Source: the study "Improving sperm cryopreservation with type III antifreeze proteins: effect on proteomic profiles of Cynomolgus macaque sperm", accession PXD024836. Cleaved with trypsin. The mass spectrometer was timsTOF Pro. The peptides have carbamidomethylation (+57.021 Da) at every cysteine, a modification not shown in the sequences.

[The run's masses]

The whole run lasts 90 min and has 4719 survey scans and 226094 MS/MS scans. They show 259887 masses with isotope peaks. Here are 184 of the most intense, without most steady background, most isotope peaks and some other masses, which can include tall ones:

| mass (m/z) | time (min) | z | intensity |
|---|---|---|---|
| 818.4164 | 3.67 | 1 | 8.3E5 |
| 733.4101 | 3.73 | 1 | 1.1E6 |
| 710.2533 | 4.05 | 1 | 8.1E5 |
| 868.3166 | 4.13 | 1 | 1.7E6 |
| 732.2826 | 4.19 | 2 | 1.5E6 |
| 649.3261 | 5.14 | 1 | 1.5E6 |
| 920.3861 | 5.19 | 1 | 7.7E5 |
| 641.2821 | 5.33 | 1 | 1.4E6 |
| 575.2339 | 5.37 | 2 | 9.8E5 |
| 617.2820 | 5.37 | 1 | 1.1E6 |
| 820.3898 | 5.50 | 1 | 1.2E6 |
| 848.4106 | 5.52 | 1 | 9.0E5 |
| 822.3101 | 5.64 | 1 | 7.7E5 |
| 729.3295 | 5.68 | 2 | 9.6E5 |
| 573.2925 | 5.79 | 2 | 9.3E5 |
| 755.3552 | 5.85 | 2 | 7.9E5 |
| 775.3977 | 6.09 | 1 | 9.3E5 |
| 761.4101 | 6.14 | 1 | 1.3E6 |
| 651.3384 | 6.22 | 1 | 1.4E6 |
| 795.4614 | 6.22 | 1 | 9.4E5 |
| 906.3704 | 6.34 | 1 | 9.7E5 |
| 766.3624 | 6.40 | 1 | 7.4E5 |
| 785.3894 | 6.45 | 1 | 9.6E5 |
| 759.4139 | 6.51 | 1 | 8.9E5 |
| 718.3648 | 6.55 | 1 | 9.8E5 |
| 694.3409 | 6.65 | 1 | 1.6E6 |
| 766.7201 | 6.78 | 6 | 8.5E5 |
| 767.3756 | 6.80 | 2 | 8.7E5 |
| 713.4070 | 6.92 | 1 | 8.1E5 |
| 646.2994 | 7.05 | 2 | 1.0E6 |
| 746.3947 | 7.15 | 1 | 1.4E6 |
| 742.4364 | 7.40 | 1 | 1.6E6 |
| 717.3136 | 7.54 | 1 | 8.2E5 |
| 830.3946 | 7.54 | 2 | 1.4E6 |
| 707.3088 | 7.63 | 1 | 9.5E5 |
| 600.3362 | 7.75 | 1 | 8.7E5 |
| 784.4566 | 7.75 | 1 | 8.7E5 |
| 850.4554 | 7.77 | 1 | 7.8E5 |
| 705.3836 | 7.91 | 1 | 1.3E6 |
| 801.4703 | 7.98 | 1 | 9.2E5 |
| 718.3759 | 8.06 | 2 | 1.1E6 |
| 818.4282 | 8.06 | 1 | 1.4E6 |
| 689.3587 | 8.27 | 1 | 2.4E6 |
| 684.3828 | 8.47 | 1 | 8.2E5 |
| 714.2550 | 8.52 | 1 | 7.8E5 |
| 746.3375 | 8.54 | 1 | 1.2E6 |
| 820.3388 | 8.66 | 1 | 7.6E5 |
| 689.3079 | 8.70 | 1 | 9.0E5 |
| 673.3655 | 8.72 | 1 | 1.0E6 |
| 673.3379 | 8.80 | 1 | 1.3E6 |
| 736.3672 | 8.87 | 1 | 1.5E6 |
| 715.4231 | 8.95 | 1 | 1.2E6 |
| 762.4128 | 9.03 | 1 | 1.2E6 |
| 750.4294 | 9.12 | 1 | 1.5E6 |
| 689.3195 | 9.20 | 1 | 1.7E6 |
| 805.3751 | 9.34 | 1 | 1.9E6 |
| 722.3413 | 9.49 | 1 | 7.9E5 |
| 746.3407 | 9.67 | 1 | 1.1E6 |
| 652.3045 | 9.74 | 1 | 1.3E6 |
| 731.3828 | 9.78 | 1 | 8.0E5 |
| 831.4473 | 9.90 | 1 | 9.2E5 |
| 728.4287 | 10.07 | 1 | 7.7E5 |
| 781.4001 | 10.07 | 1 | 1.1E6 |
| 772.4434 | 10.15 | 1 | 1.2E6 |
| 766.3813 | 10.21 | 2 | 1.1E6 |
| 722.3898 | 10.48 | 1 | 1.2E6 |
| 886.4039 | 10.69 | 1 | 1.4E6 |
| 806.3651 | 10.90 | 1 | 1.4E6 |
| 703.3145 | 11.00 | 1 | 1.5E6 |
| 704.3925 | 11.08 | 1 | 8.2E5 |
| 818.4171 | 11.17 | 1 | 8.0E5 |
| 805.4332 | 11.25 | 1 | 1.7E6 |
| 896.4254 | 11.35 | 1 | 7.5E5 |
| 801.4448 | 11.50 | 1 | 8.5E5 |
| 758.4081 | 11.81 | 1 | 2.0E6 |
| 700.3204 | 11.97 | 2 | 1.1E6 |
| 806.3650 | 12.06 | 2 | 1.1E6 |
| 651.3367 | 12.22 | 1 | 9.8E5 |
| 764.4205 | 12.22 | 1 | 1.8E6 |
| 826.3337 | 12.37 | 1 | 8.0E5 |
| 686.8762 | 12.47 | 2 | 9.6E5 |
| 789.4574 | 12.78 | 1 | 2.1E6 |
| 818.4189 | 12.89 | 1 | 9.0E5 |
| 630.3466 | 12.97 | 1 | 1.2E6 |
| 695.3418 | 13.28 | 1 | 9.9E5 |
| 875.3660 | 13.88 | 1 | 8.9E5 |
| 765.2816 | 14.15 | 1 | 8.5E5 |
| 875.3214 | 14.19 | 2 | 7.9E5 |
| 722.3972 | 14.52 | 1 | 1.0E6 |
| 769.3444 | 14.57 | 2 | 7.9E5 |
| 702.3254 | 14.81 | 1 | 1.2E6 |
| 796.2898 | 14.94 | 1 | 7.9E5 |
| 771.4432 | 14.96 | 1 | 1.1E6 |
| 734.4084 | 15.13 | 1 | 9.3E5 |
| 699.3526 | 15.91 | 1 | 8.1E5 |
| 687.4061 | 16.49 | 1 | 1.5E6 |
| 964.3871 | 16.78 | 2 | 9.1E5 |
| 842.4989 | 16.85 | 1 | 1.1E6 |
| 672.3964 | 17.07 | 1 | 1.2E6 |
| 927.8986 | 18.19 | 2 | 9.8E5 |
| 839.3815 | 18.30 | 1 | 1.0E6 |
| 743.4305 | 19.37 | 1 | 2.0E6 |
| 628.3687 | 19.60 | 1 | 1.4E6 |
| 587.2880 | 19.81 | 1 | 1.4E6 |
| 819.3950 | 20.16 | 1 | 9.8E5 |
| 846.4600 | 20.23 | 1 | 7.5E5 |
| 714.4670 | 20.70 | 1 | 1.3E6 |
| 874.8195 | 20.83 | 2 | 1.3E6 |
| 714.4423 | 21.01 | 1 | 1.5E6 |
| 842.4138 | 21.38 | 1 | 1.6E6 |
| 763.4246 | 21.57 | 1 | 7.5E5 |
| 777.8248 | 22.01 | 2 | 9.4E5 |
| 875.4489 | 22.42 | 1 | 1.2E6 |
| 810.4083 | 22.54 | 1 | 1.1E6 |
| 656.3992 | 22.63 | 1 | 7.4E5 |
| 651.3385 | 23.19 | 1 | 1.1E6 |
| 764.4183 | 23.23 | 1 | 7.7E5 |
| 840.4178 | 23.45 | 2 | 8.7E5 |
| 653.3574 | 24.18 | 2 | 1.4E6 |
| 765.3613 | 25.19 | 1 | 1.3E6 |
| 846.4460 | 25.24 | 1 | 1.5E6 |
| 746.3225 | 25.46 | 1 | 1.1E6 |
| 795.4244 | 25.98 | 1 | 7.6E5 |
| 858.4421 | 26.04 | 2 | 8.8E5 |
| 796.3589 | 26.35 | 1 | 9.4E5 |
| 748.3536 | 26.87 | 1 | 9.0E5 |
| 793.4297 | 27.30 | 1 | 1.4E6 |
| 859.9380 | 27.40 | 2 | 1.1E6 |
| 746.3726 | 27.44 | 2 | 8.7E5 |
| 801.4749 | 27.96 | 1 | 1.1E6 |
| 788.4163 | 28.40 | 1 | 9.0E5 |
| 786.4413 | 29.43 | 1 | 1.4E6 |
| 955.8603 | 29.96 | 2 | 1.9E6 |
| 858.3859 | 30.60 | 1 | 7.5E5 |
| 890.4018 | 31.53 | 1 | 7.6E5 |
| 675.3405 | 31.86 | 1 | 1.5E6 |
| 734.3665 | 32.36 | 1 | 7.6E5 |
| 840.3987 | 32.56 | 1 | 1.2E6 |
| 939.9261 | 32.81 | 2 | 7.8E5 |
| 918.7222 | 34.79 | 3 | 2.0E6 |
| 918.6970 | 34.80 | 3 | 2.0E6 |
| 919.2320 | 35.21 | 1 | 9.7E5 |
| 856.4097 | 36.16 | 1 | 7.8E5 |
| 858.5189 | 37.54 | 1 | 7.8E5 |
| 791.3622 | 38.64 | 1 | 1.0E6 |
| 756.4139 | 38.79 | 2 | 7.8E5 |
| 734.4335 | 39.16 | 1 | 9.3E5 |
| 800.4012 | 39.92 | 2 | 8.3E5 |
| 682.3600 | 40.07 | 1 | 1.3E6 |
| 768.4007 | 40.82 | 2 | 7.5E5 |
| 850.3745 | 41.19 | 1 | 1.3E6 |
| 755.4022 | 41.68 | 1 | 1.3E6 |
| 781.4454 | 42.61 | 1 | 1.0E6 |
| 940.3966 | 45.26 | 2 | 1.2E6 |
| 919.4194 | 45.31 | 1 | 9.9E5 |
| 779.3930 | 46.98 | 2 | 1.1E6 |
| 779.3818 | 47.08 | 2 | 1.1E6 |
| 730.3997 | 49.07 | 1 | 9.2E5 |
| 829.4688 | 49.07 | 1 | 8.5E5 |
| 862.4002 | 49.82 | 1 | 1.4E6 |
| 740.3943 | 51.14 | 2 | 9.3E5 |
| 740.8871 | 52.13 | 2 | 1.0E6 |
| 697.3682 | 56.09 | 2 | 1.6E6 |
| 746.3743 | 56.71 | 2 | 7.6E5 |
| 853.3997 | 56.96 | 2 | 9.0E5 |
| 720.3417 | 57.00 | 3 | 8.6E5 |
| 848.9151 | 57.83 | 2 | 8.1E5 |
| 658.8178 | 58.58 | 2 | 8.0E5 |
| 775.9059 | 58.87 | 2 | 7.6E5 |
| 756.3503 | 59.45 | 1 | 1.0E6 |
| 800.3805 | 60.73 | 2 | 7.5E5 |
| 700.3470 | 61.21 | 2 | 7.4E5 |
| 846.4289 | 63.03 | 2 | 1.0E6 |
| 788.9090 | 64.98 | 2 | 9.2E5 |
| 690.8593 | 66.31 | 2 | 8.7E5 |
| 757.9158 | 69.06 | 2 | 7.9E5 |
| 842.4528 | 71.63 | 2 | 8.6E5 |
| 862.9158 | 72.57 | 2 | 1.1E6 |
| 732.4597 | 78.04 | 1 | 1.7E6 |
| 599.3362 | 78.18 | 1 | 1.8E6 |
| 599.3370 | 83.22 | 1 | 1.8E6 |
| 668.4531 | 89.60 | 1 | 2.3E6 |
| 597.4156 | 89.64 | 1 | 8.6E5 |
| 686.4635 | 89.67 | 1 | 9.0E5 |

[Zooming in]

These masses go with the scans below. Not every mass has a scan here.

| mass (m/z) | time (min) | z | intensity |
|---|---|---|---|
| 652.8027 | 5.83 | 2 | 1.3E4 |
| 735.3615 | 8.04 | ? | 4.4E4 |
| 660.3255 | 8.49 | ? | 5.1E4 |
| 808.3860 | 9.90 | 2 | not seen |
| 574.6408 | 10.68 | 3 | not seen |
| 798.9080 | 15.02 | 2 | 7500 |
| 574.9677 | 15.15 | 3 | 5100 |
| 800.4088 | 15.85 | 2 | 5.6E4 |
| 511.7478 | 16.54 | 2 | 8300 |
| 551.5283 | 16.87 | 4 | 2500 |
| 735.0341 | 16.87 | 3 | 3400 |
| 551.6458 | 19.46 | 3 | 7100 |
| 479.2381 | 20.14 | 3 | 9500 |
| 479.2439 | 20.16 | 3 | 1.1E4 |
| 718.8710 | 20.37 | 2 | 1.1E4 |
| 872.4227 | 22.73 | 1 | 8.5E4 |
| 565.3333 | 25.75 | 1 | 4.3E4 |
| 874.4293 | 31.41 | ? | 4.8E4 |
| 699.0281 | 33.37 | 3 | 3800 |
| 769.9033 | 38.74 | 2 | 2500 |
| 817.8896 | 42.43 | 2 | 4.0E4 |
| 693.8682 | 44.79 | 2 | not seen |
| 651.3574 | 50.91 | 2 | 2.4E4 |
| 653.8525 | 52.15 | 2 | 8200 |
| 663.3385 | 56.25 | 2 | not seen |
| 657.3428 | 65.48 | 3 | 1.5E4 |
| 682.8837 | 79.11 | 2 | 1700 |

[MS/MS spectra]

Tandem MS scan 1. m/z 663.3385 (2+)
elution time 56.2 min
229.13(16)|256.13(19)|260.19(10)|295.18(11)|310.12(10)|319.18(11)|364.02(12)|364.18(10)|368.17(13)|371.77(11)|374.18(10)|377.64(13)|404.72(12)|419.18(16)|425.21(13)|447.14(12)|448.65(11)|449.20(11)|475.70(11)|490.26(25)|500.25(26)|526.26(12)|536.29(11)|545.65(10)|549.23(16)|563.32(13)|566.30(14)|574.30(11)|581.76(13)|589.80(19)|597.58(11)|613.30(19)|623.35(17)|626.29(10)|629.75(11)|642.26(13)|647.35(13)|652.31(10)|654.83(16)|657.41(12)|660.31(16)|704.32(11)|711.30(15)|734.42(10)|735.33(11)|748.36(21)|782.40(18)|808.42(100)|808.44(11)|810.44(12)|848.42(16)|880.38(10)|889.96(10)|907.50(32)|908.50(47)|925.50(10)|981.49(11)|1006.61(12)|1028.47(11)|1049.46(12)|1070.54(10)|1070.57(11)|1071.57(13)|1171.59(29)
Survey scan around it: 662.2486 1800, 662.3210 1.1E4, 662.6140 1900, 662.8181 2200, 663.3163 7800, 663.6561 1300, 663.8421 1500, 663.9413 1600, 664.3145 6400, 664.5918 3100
Ions assigned:
- y2, 260.19
- y6, 808.44
- y6^2+, 404.72
- y7, 907.50
- y8, 1070.57
- y9, 1171.59
- b3, 256.13
- b5-18, 500.25
- b9-17, 1049.46
- precursor-17^2+, 654.83
- y8 13C, 1071.57
Interpretation: GPTYVWTFNLK
Confidence: confident

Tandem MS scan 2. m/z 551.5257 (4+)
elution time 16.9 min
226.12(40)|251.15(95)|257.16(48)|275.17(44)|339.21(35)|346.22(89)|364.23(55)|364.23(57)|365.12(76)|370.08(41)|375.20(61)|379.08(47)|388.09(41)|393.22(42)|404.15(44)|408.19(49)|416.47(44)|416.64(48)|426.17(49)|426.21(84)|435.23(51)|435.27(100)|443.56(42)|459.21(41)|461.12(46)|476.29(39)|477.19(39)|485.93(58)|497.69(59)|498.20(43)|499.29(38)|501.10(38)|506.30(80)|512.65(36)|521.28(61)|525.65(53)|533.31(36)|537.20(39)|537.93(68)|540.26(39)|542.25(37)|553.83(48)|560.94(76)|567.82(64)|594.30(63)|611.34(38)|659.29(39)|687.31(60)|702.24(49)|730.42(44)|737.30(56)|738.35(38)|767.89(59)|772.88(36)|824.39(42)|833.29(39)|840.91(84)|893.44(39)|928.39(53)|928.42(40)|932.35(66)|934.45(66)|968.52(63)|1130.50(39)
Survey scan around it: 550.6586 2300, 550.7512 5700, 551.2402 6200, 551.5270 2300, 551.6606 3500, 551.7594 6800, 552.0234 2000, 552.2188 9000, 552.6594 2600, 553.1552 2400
Ions assigned:
- y2, 275.17
- b2, 251.15
- b3, 364.23
- b4, 435.27
- b5, 506.30
- b9^2+, 499.29
- b10^2+, 567.82
- b11^2+, 611.34
- b14^3+, 537.93
- y2-18, 257.16
- b3-18, 346.22
- b15-18^2+, 840.91
- int. AAHQ, 408.19
Interpretation: HILAAHQIIHSCTESMVQK
Confidence: probable

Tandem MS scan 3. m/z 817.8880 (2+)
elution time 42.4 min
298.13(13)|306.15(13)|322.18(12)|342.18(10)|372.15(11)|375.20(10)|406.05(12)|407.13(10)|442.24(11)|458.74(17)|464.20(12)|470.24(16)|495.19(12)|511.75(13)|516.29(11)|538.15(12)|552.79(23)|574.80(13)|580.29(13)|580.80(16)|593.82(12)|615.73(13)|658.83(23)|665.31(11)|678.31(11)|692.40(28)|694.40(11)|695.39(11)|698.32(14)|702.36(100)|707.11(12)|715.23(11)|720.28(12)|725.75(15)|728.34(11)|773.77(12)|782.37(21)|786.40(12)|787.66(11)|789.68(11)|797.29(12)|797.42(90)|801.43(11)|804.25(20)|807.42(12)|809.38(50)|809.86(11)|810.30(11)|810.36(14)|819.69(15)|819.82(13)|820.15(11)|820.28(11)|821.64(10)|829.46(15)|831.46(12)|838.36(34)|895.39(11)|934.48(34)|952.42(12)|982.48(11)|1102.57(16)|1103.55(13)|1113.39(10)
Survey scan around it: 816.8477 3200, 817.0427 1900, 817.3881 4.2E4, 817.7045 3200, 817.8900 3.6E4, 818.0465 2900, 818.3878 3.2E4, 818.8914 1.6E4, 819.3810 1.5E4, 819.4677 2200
Ions assigned:
- y8, 797.42
- y9, 934.48
- y11, 1102.57
- y12^2+, 580.29
- y14^2+, 702.36
- y15^2+, 782.37
- b8, 838.36
- y9-18^2+, 458.74
- a8, 810.36
- precursor-17^2+, 809.38
- int. PFGPA, 470.24
- y12^2+ 13C, 580.80
Interpretation: ACPFGPAHPNAPATAR
Confidence: probable

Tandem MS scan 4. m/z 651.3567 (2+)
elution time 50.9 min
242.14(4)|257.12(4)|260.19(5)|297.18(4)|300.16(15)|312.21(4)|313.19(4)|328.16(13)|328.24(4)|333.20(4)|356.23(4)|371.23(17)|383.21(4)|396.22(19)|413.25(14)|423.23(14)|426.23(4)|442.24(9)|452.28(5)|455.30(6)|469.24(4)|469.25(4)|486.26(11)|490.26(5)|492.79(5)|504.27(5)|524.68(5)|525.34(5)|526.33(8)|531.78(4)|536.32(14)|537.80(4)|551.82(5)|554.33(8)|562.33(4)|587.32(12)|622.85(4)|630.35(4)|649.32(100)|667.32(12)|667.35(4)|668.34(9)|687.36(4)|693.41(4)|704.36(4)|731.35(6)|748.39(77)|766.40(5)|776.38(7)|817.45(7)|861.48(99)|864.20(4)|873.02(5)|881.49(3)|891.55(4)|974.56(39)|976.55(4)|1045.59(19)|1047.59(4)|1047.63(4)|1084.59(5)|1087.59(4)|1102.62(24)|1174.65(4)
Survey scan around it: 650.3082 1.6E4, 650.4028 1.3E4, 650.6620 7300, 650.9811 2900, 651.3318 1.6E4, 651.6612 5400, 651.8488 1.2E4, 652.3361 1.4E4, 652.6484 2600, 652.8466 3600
Ions assigned: nothing assigned
Interpretation: none found

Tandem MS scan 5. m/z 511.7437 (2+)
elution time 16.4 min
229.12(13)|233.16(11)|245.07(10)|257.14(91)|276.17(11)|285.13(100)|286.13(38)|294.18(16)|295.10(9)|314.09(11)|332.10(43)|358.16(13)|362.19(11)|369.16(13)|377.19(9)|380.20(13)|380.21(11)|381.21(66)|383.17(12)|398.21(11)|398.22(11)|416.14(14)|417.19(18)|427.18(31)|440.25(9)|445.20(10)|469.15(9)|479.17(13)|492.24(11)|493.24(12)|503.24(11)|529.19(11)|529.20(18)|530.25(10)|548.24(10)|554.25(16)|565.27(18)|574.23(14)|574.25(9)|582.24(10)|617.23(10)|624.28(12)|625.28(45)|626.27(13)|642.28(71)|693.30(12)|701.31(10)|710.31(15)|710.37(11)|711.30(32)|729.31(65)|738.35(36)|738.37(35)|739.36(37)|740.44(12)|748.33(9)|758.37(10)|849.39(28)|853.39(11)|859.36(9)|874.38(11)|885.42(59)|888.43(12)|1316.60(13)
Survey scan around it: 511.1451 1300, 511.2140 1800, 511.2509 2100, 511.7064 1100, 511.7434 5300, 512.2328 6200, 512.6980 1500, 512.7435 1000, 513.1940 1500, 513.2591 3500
Ions assigned:
- y2, 294.18
- y3, 381.21
- y5, 625.28
- y6, 738.37
- y7, 885.42
- b2, 285.13
- b3, 398.22
- b5, 642.28
- b6, 729.31
- y2-18, 276.17
- y4-18, 492.24
- y4-17, 493.24
- b3-18, 380.21
- b5-18, 624.28
- b6-18, 711.30
- a2, 257.14
- precursor-17^2+, 503.24
- int. ID, 229.12
- int. DE, 245.07
- int. DES, 332.10
- int. IDE, 358.16
- int. DESF, 479.17
Interpretation: HFIDESFK
Confidence: confident

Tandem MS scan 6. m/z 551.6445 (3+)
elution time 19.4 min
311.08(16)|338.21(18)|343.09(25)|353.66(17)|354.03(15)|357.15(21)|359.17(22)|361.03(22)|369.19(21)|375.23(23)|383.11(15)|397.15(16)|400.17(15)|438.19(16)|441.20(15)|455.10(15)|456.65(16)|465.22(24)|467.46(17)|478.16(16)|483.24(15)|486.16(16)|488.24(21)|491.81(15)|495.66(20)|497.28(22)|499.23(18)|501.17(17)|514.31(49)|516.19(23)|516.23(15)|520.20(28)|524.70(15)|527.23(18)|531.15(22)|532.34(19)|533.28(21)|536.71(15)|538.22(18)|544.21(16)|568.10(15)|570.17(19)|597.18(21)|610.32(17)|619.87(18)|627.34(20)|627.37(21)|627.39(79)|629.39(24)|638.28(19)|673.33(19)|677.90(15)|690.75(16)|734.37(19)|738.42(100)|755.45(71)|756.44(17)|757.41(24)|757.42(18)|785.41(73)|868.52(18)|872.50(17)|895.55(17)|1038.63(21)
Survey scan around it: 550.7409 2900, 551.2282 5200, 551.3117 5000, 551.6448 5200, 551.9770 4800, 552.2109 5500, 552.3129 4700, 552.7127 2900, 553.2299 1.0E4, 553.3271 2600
Ions assigned:
- y4, 514.31
- y5, 627.39
- y6, 755.45
- y7, 868.52
- y9, 1038.63
- y11^2+, 619.87
- b5, 516.23
- b8, 785.41
- b12^2+, 627.34
- y4-17, 497.28
- y6-17, 738.42
- a5, 488.24
- a8, 757.41
Interpretation: GKNN(deam)TVGLIQLNRPK
Confidence: possible
Alternative assignments: GKN(deam)NTVGLIQLNRPK (possible)

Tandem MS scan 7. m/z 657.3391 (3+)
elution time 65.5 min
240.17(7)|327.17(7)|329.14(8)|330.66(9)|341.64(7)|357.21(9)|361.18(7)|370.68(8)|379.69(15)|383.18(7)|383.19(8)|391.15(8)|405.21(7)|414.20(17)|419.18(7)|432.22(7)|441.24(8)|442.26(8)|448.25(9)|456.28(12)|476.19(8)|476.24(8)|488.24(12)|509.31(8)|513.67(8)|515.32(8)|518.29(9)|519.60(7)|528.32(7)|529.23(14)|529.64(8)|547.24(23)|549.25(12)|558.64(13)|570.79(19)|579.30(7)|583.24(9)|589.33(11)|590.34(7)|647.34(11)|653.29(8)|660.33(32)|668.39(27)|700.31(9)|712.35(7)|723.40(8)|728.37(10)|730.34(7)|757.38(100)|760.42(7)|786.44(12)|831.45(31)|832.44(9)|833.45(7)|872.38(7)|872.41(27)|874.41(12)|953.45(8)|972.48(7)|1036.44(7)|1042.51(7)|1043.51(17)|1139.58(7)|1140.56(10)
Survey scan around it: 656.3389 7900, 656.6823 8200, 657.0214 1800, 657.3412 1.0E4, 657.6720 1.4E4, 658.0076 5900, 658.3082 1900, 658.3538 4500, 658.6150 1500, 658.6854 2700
Ions assigned:
- y4, 432.22
- y5, 547.24
- y6, 660.33
- y6^2+, 330.66
- y7, 757.38
- y8, 872.41
- y10, 1042.51
- y11, 1139.58
- b7, 668.39
- b8, 831.45
- y4-18, 414.20
- y5-18, 529.23
- y7-17^2+, 370.68
- y9-18, 953.45
- y14-17^2+, 728.37
- int. PAVD, 383.19
Interpretation: AIAELGIYPAVDPLDST(-h2o)SR
Confidence: unlikely
Alternative assignments: AIAELGIYPAVDPLDS(-h2o)TSR (unlikely); AIAELGIYPAVDPLDSTS(-h2o)R (unlikely)

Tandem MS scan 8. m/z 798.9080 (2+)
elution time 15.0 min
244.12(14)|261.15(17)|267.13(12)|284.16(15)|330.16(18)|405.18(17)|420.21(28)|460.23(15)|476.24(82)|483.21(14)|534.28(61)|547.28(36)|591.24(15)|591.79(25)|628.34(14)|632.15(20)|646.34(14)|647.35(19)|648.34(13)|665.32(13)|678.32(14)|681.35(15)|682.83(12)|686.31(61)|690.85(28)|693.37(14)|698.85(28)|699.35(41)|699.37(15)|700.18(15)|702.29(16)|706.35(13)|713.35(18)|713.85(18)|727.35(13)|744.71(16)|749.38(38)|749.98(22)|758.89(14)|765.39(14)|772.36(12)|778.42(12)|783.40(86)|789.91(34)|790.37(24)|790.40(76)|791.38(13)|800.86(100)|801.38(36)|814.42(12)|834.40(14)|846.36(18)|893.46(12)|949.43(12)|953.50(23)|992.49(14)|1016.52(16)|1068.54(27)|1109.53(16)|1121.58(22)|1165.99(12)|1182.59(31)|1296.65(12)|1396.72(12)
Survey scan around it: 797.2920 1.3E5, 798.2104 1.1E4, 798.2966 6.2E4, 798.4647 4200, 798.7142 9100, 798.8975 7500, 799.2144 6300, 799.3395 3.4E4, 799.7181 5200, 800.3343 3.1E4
Ions assigned:
- y2, 261.15
- y4, 476.24
- y5, 547.28
- y6, 646.34
- y7, 783.40
- y9, 953.50
- y10^2+, 534.28
- y11, 1182.59
- y11^2+, 591.79
- y12^2+, 648.34
- y13, 1396.72
- y13^2+, 698.85
- y14^2+, 749.38
- b8, 814.42
- b11, 1121.58
- y2-17, 244.12
- y6-18, 628.34
- y7-18, 765.39
- b3-18, 284.16
- precursor-18^2+, 789.91
- precursor-17^2+, 790.40
- int. TLD, 330.16
- y13^2+ 13C, 699.35
Interpretation: VTTLDNGLHVASQNK
Confidence: confident

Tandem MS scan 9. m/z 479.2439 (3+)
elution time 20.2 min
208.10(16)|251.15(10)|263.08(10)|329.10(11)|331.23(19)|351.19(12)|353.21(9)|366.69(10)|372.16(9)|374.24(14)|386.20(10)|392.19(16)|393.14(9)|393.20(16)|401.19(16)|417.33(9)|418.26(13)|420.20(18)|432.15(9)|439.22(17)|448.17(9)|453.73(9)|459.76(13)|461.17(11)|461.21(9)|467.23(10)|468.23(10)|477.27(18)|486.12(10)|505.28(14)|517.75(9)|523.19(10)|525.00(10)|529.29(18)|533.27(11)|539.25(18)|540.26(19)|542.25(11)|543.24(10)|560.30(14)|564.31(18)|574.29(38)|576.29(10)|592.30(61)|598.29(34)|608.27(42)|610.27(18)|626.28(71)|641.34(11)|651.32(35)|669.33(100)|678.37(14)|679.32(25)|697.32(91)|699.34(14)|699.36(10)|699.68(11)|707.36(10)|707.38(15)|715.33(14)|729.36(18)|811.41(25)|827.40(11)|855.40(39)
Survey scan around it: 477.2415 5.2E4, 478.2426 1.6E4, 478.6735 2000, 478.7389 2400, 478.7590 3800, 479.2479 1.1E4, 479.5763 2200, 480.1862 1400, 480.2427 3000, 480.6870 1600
Ions assigned:
- y3, 374.24
- y5, 560.30
- y6, 707.36
- b6, 592.30
- b7, 729.36
- b9^2+, 467.23
- y7-17, 827.40
- b2-18, 208.10
- b4-18, 392.19
- b5-18, 505.28
- b6-18, 574.29
- a6, 564.31
Interpretation: QPPSIS(-h2o)HFGENIK
Confidence: possible
Alternative assignments: QPPS(-h2o)ISHFGENIK (unlikely)

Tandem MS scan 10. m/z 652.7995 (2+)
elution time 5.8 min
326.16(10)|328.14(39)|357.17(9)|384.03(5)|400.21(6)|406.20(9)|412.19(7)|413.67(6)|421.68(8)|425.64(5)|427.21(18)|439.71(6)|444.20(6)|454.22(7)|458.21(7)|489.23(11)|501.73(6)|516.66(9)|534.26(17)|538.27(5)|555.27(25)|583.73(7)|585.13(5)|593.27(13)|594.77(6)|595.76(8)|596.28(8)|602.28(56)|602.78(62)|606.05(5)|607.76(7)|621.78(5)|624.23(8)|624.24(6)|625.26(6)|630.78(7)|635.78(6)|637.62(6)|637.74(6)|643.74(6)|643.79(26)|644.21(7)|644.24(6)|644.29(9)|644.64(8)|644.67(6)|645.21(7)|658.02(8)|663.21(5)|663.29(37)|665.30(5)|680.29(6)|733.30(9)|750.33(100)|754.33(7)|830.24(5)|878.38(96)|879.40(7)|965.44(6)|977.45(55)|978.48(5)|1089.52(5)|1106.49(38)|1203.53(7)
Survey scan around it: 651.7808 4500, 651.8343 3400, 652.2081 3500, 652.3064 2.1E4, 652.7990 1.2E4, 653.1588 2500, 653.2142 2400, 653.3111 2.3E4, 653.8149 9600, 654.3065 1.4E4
Ions assigned:
- y4, 406.20
- y5, 534.26
- y7, 750.33
- y8, 878.38
- y9, 977.45
- y9^2+, 489.23
- y10, 1106.49
- y11^2+, 602.28
- b3, 328.14
- b4, 427.21
- b5, 555.27
- y7-17, 733.30
- y11-18^2+, 593.27
- precursor-18^2+, 643.79
- precursor-17^2+, 644.29
- int. EVQ, 357.17
- y11^2+ 13C, 602.78
Interpretation: TPEVQSEQSSGR
Confidence: confident

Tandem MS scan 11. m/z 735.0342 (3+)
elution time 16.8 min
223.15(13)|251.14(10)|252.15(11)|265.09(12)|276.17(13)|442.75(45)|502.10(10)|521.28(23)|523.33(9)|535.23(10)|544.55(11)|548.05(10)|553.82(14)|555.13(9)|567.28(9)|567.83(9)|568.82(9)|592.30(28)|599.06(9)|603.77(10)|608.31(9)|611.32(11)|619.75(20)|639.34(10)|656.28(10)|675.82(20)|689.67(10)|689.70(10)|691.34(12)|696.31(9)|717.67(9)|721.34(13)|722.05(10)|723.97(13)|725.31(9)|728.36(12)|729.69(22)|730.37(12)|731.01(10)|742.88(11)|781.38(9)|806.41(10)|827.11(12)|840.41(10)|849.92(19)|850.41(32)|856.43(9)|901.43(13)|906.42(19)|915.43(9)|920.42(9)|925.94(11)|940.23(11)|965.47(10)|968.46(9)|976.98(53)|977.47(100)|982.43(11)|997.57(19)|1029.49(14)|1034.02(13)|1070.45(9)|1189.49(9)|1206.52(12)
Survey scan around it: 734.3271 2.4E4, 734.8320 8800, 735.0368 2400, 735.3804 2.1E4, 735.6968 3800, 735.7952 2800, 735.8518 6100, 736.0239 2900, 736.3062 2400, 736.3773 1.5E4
Ions assigned:
- y5, 592.30
- y6, 721.34
- y8, 982.43
- y9^2+, 535.23
- y10, 1206.52
- y10^2+, 603.77
- y16^2+, 920.42
- y17^2+, 976.98
- b2, 251.14
- b8^2+, 442.75
- b9, 997.57
- b10^2+, 567.83
- b14^2+, 806.41
- b15^2+, 849.92
- b16^2+, 915.43
- y10-17, 1189.49
- y14-18^2+, 840.41
- y17-17^2+, 968.46
- b16-18^2+, 906.42
- a2, 223.15
- b15^2+ 13C, 850.41
- y17^2+ 13C, 977.47
Interpretation: HILAAHQIIHSCTESMVQK
Confidence: probable

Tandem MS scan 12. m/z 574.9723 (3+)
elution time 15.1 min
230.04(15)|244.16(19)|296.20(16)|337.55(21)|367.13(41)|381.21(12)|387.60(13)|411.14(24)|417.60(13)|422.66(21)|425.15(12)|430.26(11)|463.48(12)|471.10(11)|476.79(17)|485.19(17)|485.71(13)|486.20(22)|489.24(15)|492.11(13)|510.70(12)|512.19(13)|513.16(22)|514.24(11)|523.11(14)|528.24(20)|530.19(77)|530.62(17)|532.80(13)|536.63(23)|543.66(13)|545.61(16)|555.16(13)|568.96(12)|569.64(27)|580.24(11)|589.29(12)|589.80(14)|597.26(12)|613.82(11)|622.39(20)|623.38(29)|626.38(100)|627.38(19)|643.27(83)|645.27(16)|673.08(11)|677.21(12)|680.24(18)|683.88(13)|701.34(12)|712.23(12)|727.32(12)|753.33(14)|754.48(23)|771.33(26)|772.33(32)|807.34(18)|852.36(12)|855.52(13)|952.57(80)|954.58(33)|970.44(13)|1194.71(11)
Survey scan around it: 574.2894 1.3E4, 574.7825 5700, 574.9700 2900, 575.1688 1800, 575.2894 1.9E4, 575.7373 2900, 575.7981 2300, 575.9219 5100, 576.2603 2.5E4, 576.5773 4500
Ions assigned:
- y2, 244.16
- y4, 430.26
- y6, 626.38
- y7, 754.48
- y8, 855.52
- y9, 952.57
- y9^2+, 476.79
- y14^3+, 536.63
- b3, 367.13
- b4, 530.19
- b5, 643.27
- b6, 771.33
- b4-18, 512.19
- b4-17, 513.16
- b6-18, 753.33
- precursor-18^3+, 568.96
- int. PVV, 296.20
- int. PTKPVV, 622.39
Interpretation: N(deam)HNYLQPTKPVVSPK
Confidence: likely
Alternative assignments: NHN(deam)YLQPTKPVVSPK (unlikely)

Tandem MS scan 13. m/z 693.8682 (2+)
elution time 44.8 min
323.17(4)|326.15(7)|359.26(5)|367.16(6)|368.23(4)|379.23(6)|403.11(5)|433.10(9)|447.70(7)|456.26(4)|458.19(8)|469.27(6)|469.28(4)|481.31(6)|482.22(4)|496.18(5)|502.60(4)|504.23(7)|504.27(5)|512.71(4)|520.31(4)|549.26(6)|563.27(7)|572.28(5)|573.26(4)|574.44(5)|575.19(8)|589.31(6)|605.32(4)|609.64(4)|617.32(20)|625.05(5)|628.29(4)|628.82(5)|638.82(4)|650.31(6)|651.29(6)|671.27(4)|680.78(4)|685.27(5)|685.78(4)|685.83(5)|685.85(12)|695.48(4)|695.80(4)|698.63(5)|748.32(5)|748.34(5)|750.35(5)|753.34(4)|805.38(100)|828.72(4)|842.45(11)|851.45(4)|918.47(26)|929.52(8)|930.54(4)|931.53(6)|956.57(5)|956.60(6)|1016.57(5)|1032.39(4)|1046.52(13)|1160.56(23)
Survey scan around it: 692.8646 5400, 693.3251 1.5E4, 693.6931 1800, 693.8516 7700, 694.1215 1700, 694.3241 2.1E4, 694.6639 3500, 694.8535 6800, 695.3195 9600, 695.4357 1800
Ions assigned:
- y4, 504.23
- y5, 617.32
- y7, 805.38
- y8, 918.47
- y9, 1046.52
- y10, 1160.56
- b4, 469.28
- y10-17^2+, 572.28
- int. LNQL, 469.27
Interpretation: LLNQLGMIEEAR
Confidence: confident

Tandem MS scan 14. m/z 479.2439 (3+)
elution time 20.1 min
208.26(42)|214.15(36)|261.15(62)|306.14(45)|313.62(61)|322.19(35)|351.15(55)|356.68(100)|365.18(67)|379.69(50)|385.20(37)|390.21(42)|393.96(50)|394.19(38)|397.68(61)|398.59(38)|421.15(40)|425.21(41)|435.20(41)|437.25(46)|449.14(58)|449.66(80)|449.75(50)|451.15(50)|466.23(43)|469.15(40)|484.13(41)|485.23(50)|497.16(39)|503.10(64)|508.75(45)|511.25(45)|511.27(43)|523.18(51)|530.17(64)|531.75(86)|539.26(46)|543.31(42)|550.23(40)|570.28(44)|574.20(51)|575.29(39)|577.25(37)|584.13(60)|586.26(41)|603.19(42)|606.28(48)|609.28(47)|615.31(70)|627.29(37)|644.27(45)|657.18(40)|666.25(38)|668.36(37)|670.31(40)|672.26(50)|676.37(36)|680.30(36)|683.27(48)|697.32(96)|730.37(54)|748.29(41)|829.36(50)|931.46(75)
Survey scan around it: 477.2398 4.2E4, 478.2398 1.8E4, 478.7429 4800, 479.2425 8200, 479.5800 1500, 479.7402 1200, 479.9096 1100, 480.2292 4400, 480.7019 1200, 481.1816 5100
Ions assigned: nothing assigned
Interpretation: no reliable match

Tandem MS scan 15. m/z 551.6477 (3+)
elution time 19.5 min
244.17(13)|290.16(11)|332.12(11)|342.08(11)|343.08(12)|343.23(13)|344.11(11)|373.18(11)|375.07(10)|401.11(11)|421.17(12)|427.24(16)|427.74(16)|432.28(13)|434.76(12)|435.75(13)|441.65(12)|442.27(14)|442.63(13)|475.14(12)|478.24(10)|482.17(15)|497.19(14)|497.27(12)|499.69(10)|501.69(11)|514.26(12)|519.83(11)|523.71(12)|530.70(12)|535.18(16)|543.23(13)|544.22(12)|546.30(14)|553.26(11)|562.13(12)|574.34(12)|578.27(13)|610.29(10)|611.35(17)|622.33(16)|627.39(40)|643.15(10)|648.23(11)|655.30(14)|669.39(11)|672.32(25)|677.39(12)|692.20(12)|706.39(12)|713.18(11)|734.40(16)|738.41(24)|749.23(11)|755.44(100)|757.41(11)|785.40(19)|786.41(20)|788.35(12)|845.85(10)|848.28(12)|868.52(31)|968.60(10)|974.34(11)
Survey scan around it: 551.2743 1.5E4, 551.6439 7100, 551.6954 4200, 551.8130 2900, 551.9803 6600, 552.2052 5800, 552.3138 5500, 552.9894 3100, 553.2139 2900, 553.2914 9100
Ions assigned:
- y2, 244.17
- y5, 627.39
- y6, 755.44
- y7, 868.52
- y7^2+, 434.76
- y9^2+, 519.83
- y12^2+, 677.39
- y13^2+, 734.40
- b7, 672.32
- b8, 785.40
- y4-17, 497.27
- y6-17, 738.41
- b7-17, 655.30
- a8, 757.41
Interpretation: GKNN(deam)TVGLIQLNRPK
Confidence: probable
Alternative assignments: GKN(deam)NTVGLIQLNRPK (unlikely)

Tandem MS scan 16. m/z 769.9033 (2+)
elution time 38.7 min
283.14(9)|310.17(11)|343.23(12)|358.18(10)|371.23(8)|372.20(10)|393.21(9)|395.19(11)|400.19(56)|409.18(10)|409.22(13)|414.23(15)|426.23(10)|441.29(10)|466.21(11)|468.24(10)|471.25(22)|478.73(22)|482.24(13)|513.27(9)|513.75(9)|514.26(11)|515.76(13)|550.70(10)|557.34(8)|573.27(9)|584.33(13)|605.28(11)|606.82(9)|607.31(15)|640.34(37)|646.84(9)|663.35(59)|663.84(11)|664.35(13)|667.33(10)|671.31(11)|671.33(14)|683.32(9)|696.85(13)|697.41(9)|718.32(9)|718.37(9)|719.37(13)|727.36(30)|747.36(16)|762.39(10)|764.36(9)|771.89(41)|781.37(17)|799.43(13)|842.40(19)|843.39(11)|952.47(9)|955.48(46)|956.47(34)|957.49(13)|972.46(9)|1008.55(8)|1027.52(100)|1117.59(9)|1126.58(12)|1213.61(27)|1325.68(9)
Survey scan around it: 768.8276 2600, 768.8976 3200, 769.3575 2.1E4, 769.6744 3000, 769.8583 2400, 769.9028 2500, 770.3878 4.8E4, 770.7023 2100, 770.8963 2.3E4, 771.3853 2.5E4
Ions assigned:
- y5, 640.34
- y6, 727.36
- y7, 842.40
- y8, 955.48
- y11^2+, 606.82
- y12, 1325.68
- y12^2+, 663.35
- b4, 414.23
- b5, 471.25
- b6, 584.33
- b7, 697.41
- b13^2+, 696.85
- b3-17, 310.17
Interpretation: NVLSGIIDSHENLK
Confidence: confident
Probable co-eluting peptide: NVWIPMKPYYTK, 2+, precursor 770.40. Ions: b3 400.19, y5 671.33, y6 799.43, y8 1027.52

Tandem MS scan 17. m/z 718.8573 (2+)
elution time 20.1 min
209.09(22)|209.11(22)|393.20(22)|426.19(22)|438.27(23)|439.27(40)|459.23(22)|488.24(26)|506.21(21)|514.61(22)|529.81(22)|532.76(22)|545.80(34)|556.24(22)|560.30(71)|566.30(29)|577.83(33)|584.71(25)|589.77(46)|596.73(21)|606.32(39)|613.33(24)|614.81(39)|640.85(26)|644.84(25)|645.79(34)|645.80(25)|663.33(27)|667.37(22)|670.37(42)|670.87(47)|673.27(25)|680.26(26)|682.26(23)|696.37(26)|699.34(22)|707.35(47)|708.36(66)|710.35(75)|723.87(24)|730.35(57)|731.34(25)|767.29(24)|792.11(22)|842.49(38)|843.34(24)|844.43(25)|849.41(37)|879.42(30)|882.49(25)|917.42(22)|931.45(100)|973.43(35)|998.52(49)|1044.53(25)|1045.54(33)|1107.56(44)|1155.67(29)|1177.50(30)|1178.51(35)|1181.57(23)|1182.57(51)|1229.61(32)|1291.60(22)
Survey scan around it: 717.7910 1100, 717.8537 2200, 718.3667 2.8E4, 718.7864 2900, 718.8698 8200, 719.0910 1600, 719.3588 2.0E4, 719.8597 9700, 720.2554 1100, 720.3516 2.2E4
Ions assigned:
- y5, 560.30
- y6, 707.35
- y7, 844.43
- y8, 931.45
- y9, 1044.53
- y10^2+, 566.30
- y11^2+, 614.81
- y12^2+, 663.33
- b2, 209.09
- b7, 730.35
- b11, 1177.50
- b12^2+, 645.80
- b5-18, 488.24
- b9-17, 917.42
- precursor-17^2+, 710.35
- y9 13C, 1045.54
- b11 13C, 1178.51
Interpretation: (pyro)-QPPSISHFGENIK
Confidence: confident

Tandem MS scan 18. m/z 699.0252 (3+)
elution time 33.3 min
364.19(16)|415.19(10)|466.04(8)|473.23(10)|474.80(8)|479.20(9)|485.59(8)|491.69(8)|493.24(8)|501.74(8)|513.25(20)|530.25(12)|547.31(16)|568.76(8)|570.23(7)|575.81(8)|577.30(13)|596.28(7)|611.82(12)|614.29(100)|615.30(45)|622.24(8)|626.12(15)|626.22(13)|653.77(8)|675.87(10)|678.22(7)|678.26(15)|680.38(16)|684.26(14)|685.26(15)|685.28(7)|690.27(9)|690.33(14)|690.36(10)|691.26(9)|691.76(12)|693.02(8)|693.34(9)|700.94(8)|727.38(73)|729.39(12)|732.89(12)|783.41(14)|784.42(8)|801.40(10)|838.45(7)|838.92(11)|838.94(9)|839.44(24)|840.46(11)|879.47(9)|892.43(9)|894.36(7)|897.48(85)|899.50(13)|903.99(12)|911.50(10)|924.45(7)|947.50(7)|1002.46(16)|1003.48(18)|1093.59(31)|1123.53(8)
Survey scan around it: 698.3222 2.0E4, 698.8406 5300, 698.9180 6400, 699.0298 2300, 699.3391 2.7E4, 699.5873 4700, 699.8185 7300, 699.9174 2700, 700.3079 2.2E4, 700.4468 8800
Ions assigned:
- y4, 513.25
- y5, 614.29
- y6, 727.38
- y6^2+, 364.19
- y7, 840.46
- y8, 897.48
- y10, 1093.59
- y10^2+, 547.31
- y11^2+, 611.82
- y12^2+, 675.87
- y13^2+, 732.89
- y16^2+, 903.99
- y17^2+, 947.50
- b5, 530.25
- b9, 1002.46
- b9^2+, 501.74
- y5-18, 596.28
- y8-18, 879.47
- y15-18^2+, 838.45
- y15-17^2+, 838.92
- b15-17^2+, 783.41
- precursor-18^3+, 693.02
- int. TNKE, 473.23
- y15-18^2+ 13C, 838.94
Interpretation: NSSLQTNKEPVGILTSNHR
Confidence: confident

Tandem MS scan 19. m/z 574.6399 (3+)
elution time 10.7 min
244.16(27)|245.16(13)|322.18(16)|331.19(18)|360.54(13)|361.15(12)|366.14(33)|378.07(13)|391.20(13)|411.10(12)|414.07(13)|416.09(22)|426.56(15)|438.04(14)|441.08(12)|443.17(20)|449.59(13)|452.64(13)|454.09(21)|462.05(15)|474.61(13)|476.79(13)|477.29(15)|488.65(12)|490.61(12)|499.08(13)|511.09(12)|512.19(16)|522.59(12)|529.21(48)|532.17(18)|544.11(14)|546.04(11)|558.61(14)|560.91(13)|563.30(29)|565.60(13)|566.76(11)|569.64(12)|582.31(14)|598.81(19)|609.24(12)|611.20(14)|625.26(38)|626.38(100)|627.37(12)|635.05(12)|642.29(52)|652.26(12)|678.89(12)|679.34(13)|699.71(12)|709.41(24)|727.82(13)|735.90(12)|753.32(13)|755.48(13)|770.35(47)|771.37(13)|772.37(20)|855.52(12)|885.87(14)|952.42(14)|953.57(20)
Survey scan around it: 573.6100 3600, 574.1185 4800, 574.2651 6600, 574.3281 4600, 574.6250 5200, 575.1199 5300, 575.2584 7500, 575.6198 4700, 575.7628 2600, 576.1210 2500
Ions assigned:
- y2, 244.16
- y6, 626.38
- y8, 855.52
- y9^2+, 476.79
- y12^2+, 678.89
- y13^2+, 735.90
- b3, 366.14
- b4, 529.21
- b5, 642.29
- b6, 770.35
- b4-17, 512.19
- b6-17, 753.32
Interpretation: NHNYLQPTKPVVSPK
Confidence: confident

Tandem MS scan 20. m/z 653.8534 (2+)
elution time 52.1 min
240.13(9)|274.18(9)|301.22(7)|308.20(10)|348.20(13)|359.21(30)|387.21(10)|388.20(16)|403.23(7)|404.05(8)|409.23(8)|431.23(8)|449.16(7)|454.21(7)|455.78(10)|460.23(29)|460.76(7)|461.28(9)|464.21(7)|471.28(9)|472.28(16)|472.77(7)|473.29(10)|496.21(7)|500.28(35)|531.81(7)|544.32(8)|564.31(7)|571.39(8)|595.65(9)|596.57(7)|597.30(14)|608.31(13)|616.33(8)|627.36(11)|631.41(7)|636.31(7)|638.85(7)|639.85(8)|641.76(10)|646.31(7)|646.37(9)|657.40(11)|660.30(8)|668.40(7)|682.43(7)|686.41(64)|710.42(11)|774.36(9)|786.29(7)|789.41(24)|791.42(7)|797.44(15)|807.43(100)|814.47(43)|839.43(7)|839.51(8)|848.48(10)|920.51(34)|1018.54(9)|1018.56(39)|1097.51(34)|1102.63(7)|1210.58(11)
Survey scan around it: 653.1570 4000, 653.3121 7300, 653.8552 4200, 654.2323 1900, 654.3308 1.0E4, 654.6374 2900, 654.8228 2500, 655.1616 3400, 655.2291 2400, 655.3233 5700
Ions assigned:
- y5, 460.23
- y6, 597.30
- y8, 807.43
- y9, 920.51
- y9^2+, 460.76
- y11, 1102.63
- b4, 387.21
- b7, 710.42
- b9^2+, 472.77
- b12^2+, 616.33
- y8-18, 789.41
- a4, 359.21
- a7, 682.43
- int. PIH, 348.20
- int. LPIH, 461.28
- int. PIHPV, 544.32
Interpretation: FGS(-h2o)LLPIHPVTSG
Confidence: probable

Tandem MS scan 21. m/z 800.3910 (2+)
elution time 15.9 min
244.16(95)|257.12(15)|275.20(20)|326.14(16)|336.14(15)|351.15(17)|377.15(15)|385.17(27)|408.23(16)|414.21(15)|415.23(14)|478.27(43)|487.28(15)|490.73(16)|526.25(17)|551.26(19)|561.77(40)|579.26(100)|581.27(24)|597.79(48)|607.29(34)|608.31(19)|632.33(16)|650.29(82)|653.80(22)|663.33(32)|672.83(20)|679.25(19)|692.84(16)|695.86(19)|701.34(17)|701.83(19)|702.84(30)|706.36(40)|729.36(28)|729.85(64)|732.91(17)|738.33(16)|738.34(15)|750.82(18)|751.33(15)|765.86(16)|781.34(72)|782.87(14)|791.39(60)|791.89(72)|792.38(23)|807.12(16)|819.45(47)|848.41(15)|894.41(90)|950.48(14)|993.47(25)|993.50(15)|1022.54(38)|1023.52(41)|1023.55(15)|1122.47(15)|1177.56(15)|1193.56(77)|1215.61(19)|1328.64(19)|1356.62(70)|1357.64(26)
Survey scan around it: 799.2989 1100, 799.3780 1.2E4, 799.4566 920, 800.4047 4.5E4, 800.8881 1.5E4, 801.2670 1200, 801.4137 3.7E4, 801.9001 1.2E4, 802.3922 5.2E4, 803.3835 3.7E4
Ions assigned:
- y2, 244.16
- y4, 478.27
- y5, 607.29
- y6, 706.36
- y7, 819.45
- y8, 950.48
- y11, 1215.61
- y11^2+, 608.31
- y14^2+, 729.36
- b4, 257.12
- b5, 385.17
- b7, 579.26
- b8, 650.29
- b9, 781.34
- b10, 894.41
- b11, 993.50
- b12^2+, 561.77
- b13, 1193.56
- b14, 1356.62
- y12-18^2+, 663.33
- a7, 551.26
- a14, 1328.64
- precursor-18^2+, 791.39
- precursor-17^2+, 791.89
- int. AMIV, 415.23
Interpretation: AAGGQGHAMIVEAYPK
Confidence: confident

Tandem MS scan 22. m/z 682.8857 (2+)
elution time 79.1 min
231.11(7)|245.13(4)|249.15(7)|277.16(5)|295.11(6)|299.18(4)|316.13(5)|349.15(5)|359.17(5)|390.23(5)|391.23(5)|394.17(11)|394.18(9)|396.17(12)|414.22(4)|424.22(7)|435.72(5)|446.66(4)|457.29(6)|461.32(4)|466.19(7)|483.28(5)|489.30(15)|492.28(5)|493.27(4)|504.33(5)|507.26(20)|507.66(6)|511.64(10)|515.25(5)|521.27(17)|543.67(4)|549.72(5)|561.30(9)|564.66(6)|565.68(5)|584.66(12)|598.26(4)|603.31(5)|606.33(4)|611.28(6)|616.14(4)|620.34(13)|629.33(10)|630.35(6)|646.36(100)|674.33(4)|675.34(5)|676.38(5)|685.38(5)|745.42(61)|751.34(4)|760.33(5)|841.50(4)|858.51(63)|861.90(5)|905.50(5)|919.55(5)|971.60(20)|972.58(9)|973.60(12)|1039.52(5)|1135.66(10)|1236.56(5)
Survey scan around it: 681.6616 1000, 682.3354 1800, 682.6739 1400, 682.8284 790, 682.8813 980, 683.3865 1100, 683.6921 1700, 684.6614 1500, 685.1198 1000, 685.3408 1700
Ions assigned:
- y5, 646.36
- y6, 745.42
- y7, 858.51
- y8, 971.60
- b2, 231.11
- b3, 394.18
- b4, 507.26
- b5, 620.34
- y5-17, 629.33
- int. PF, 245.13
- int. YLL, 390.23
- int. YLLV, 489.30
- int. MYLL, 521.27
Interpretation: VMYLLVPFLNR
Confidence: confident

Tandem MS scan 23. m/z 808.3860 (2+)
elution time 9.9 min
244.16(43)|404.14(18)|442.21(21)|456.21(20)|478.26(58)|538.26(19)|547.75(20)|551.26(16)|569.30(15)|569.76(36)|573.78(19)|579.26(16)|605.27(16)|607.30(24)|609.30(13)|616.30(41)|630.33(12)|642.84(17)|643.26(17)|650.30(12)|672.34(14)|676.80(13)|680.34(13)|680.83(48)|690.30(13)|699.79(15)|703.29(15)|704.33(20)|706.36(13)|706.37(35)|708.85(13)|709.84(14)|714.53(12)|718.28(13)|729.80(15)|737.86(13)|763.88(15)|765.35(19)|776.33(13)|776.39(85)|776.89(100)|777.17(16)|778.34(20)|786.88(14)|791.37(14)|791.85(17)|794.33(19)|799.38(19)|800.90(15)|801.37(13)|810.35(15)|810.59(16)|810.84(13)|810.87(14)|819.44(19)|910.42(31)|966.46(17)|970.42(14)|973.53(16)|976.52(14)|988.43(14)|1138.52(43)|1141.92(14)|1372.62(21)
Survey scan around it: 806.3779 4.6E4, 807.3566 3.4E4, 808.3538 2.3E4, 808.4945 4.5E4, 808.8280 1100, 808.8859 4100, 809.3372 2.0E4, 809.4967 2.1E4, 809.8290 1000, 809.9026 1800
Relative to scan 21, the neutral mass is about 15.99 Da heavier. Recurring here: that scan's b7, b8, y2, y4, y5, y6 and y7. Shifted by that mass, divided by the ion's charge: that scan's b10 to 910.42, b12^2+ to 569.76, b14 to 1372.62, y11^2+ to 616.30.
Ions assigned:
- y2, 244.16
- y4, 478.26
- y5, 607.30
- y6, 706.37
- y7, 819.44
- y11^2+, 616.30
- y12^2+, 680.34
- y13^2+, 708.85
- b6, 442.21
- b7, 579.26
- b8, 650.30
- b10, 910.42
- b12, 1138.52
- b12^2+, 569.76
- b13^2+, 605.27
- b14, 1372.62
- y9-64, 973.53
- y15-18^2+, 763.88
- a7, 551.26
- precursor-64^2+, 776.39
- precursor-18^2+, 799.38
- precursor-64^2+ 13C, 776.89
Interpretation: AAGGQGHAM(ox)IVEAYPK
Confidence: confident

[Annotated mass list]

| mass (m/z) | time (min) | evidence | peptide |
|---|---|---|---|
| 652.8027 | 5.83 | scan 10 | TPEVQSEQSSGR |
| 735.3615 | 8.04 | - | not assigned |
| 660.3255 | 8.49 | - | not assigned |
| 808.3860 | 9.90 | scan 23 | AAGGQGHAM(ox)IVEAYPK |
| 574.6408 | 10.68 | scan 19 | NHNYLQPTKPVVSPK |
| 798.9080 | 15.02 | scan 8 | VTTLDNGLHVASQNK |
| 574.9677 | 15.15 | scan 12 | N(deam)HNYLQPTKPVVSPK (site uncertain) |
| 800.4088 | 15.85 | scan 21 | AAGGQGHAMIVEAYPK |
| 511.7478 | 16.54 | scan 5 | HFIDESFK |
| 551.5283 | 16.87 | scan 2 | HILAAHQIIHSCTESMVQK |
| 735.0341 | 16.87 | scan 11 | HILAAHQIIHSCTESMVQK |
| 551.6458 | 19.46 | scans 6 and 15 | GKNN(deam)TVGLIQLNRPK (site uncertain) |
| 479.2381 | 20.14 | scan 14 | not assigned |
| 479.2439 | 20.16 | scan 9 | QPPSIS(-h2o)HFGENIK (site uncertain) |
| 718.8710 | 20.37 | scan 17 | (pyro)-QPPSISHFGENIK |
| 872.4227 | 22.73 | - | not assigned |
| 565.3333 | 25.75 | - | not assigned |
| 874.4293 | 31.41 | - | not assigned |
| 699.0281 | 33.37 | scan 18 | NSSLQTNKEPVGILTSNHR |
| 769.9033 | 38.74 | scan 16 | NVLSGIIDSHENLK |
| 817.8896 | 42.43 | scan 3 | ACPFGPAHPNAPATAR |
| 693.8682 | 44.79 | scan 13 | LLNQLGMIEEAR |
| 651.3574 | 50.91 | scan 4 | not assigned |
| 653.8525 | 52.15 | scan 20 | FGS(-h2o)LLPIHPVTSG |
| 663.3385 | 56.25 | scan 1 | GPTYVWTFNLK |
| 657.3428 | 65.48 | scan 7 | AIAELGIYPAVDPLDST(-h2o)SR (only a guess) |
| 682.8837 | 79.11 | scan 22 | VMYLLVPFLNR |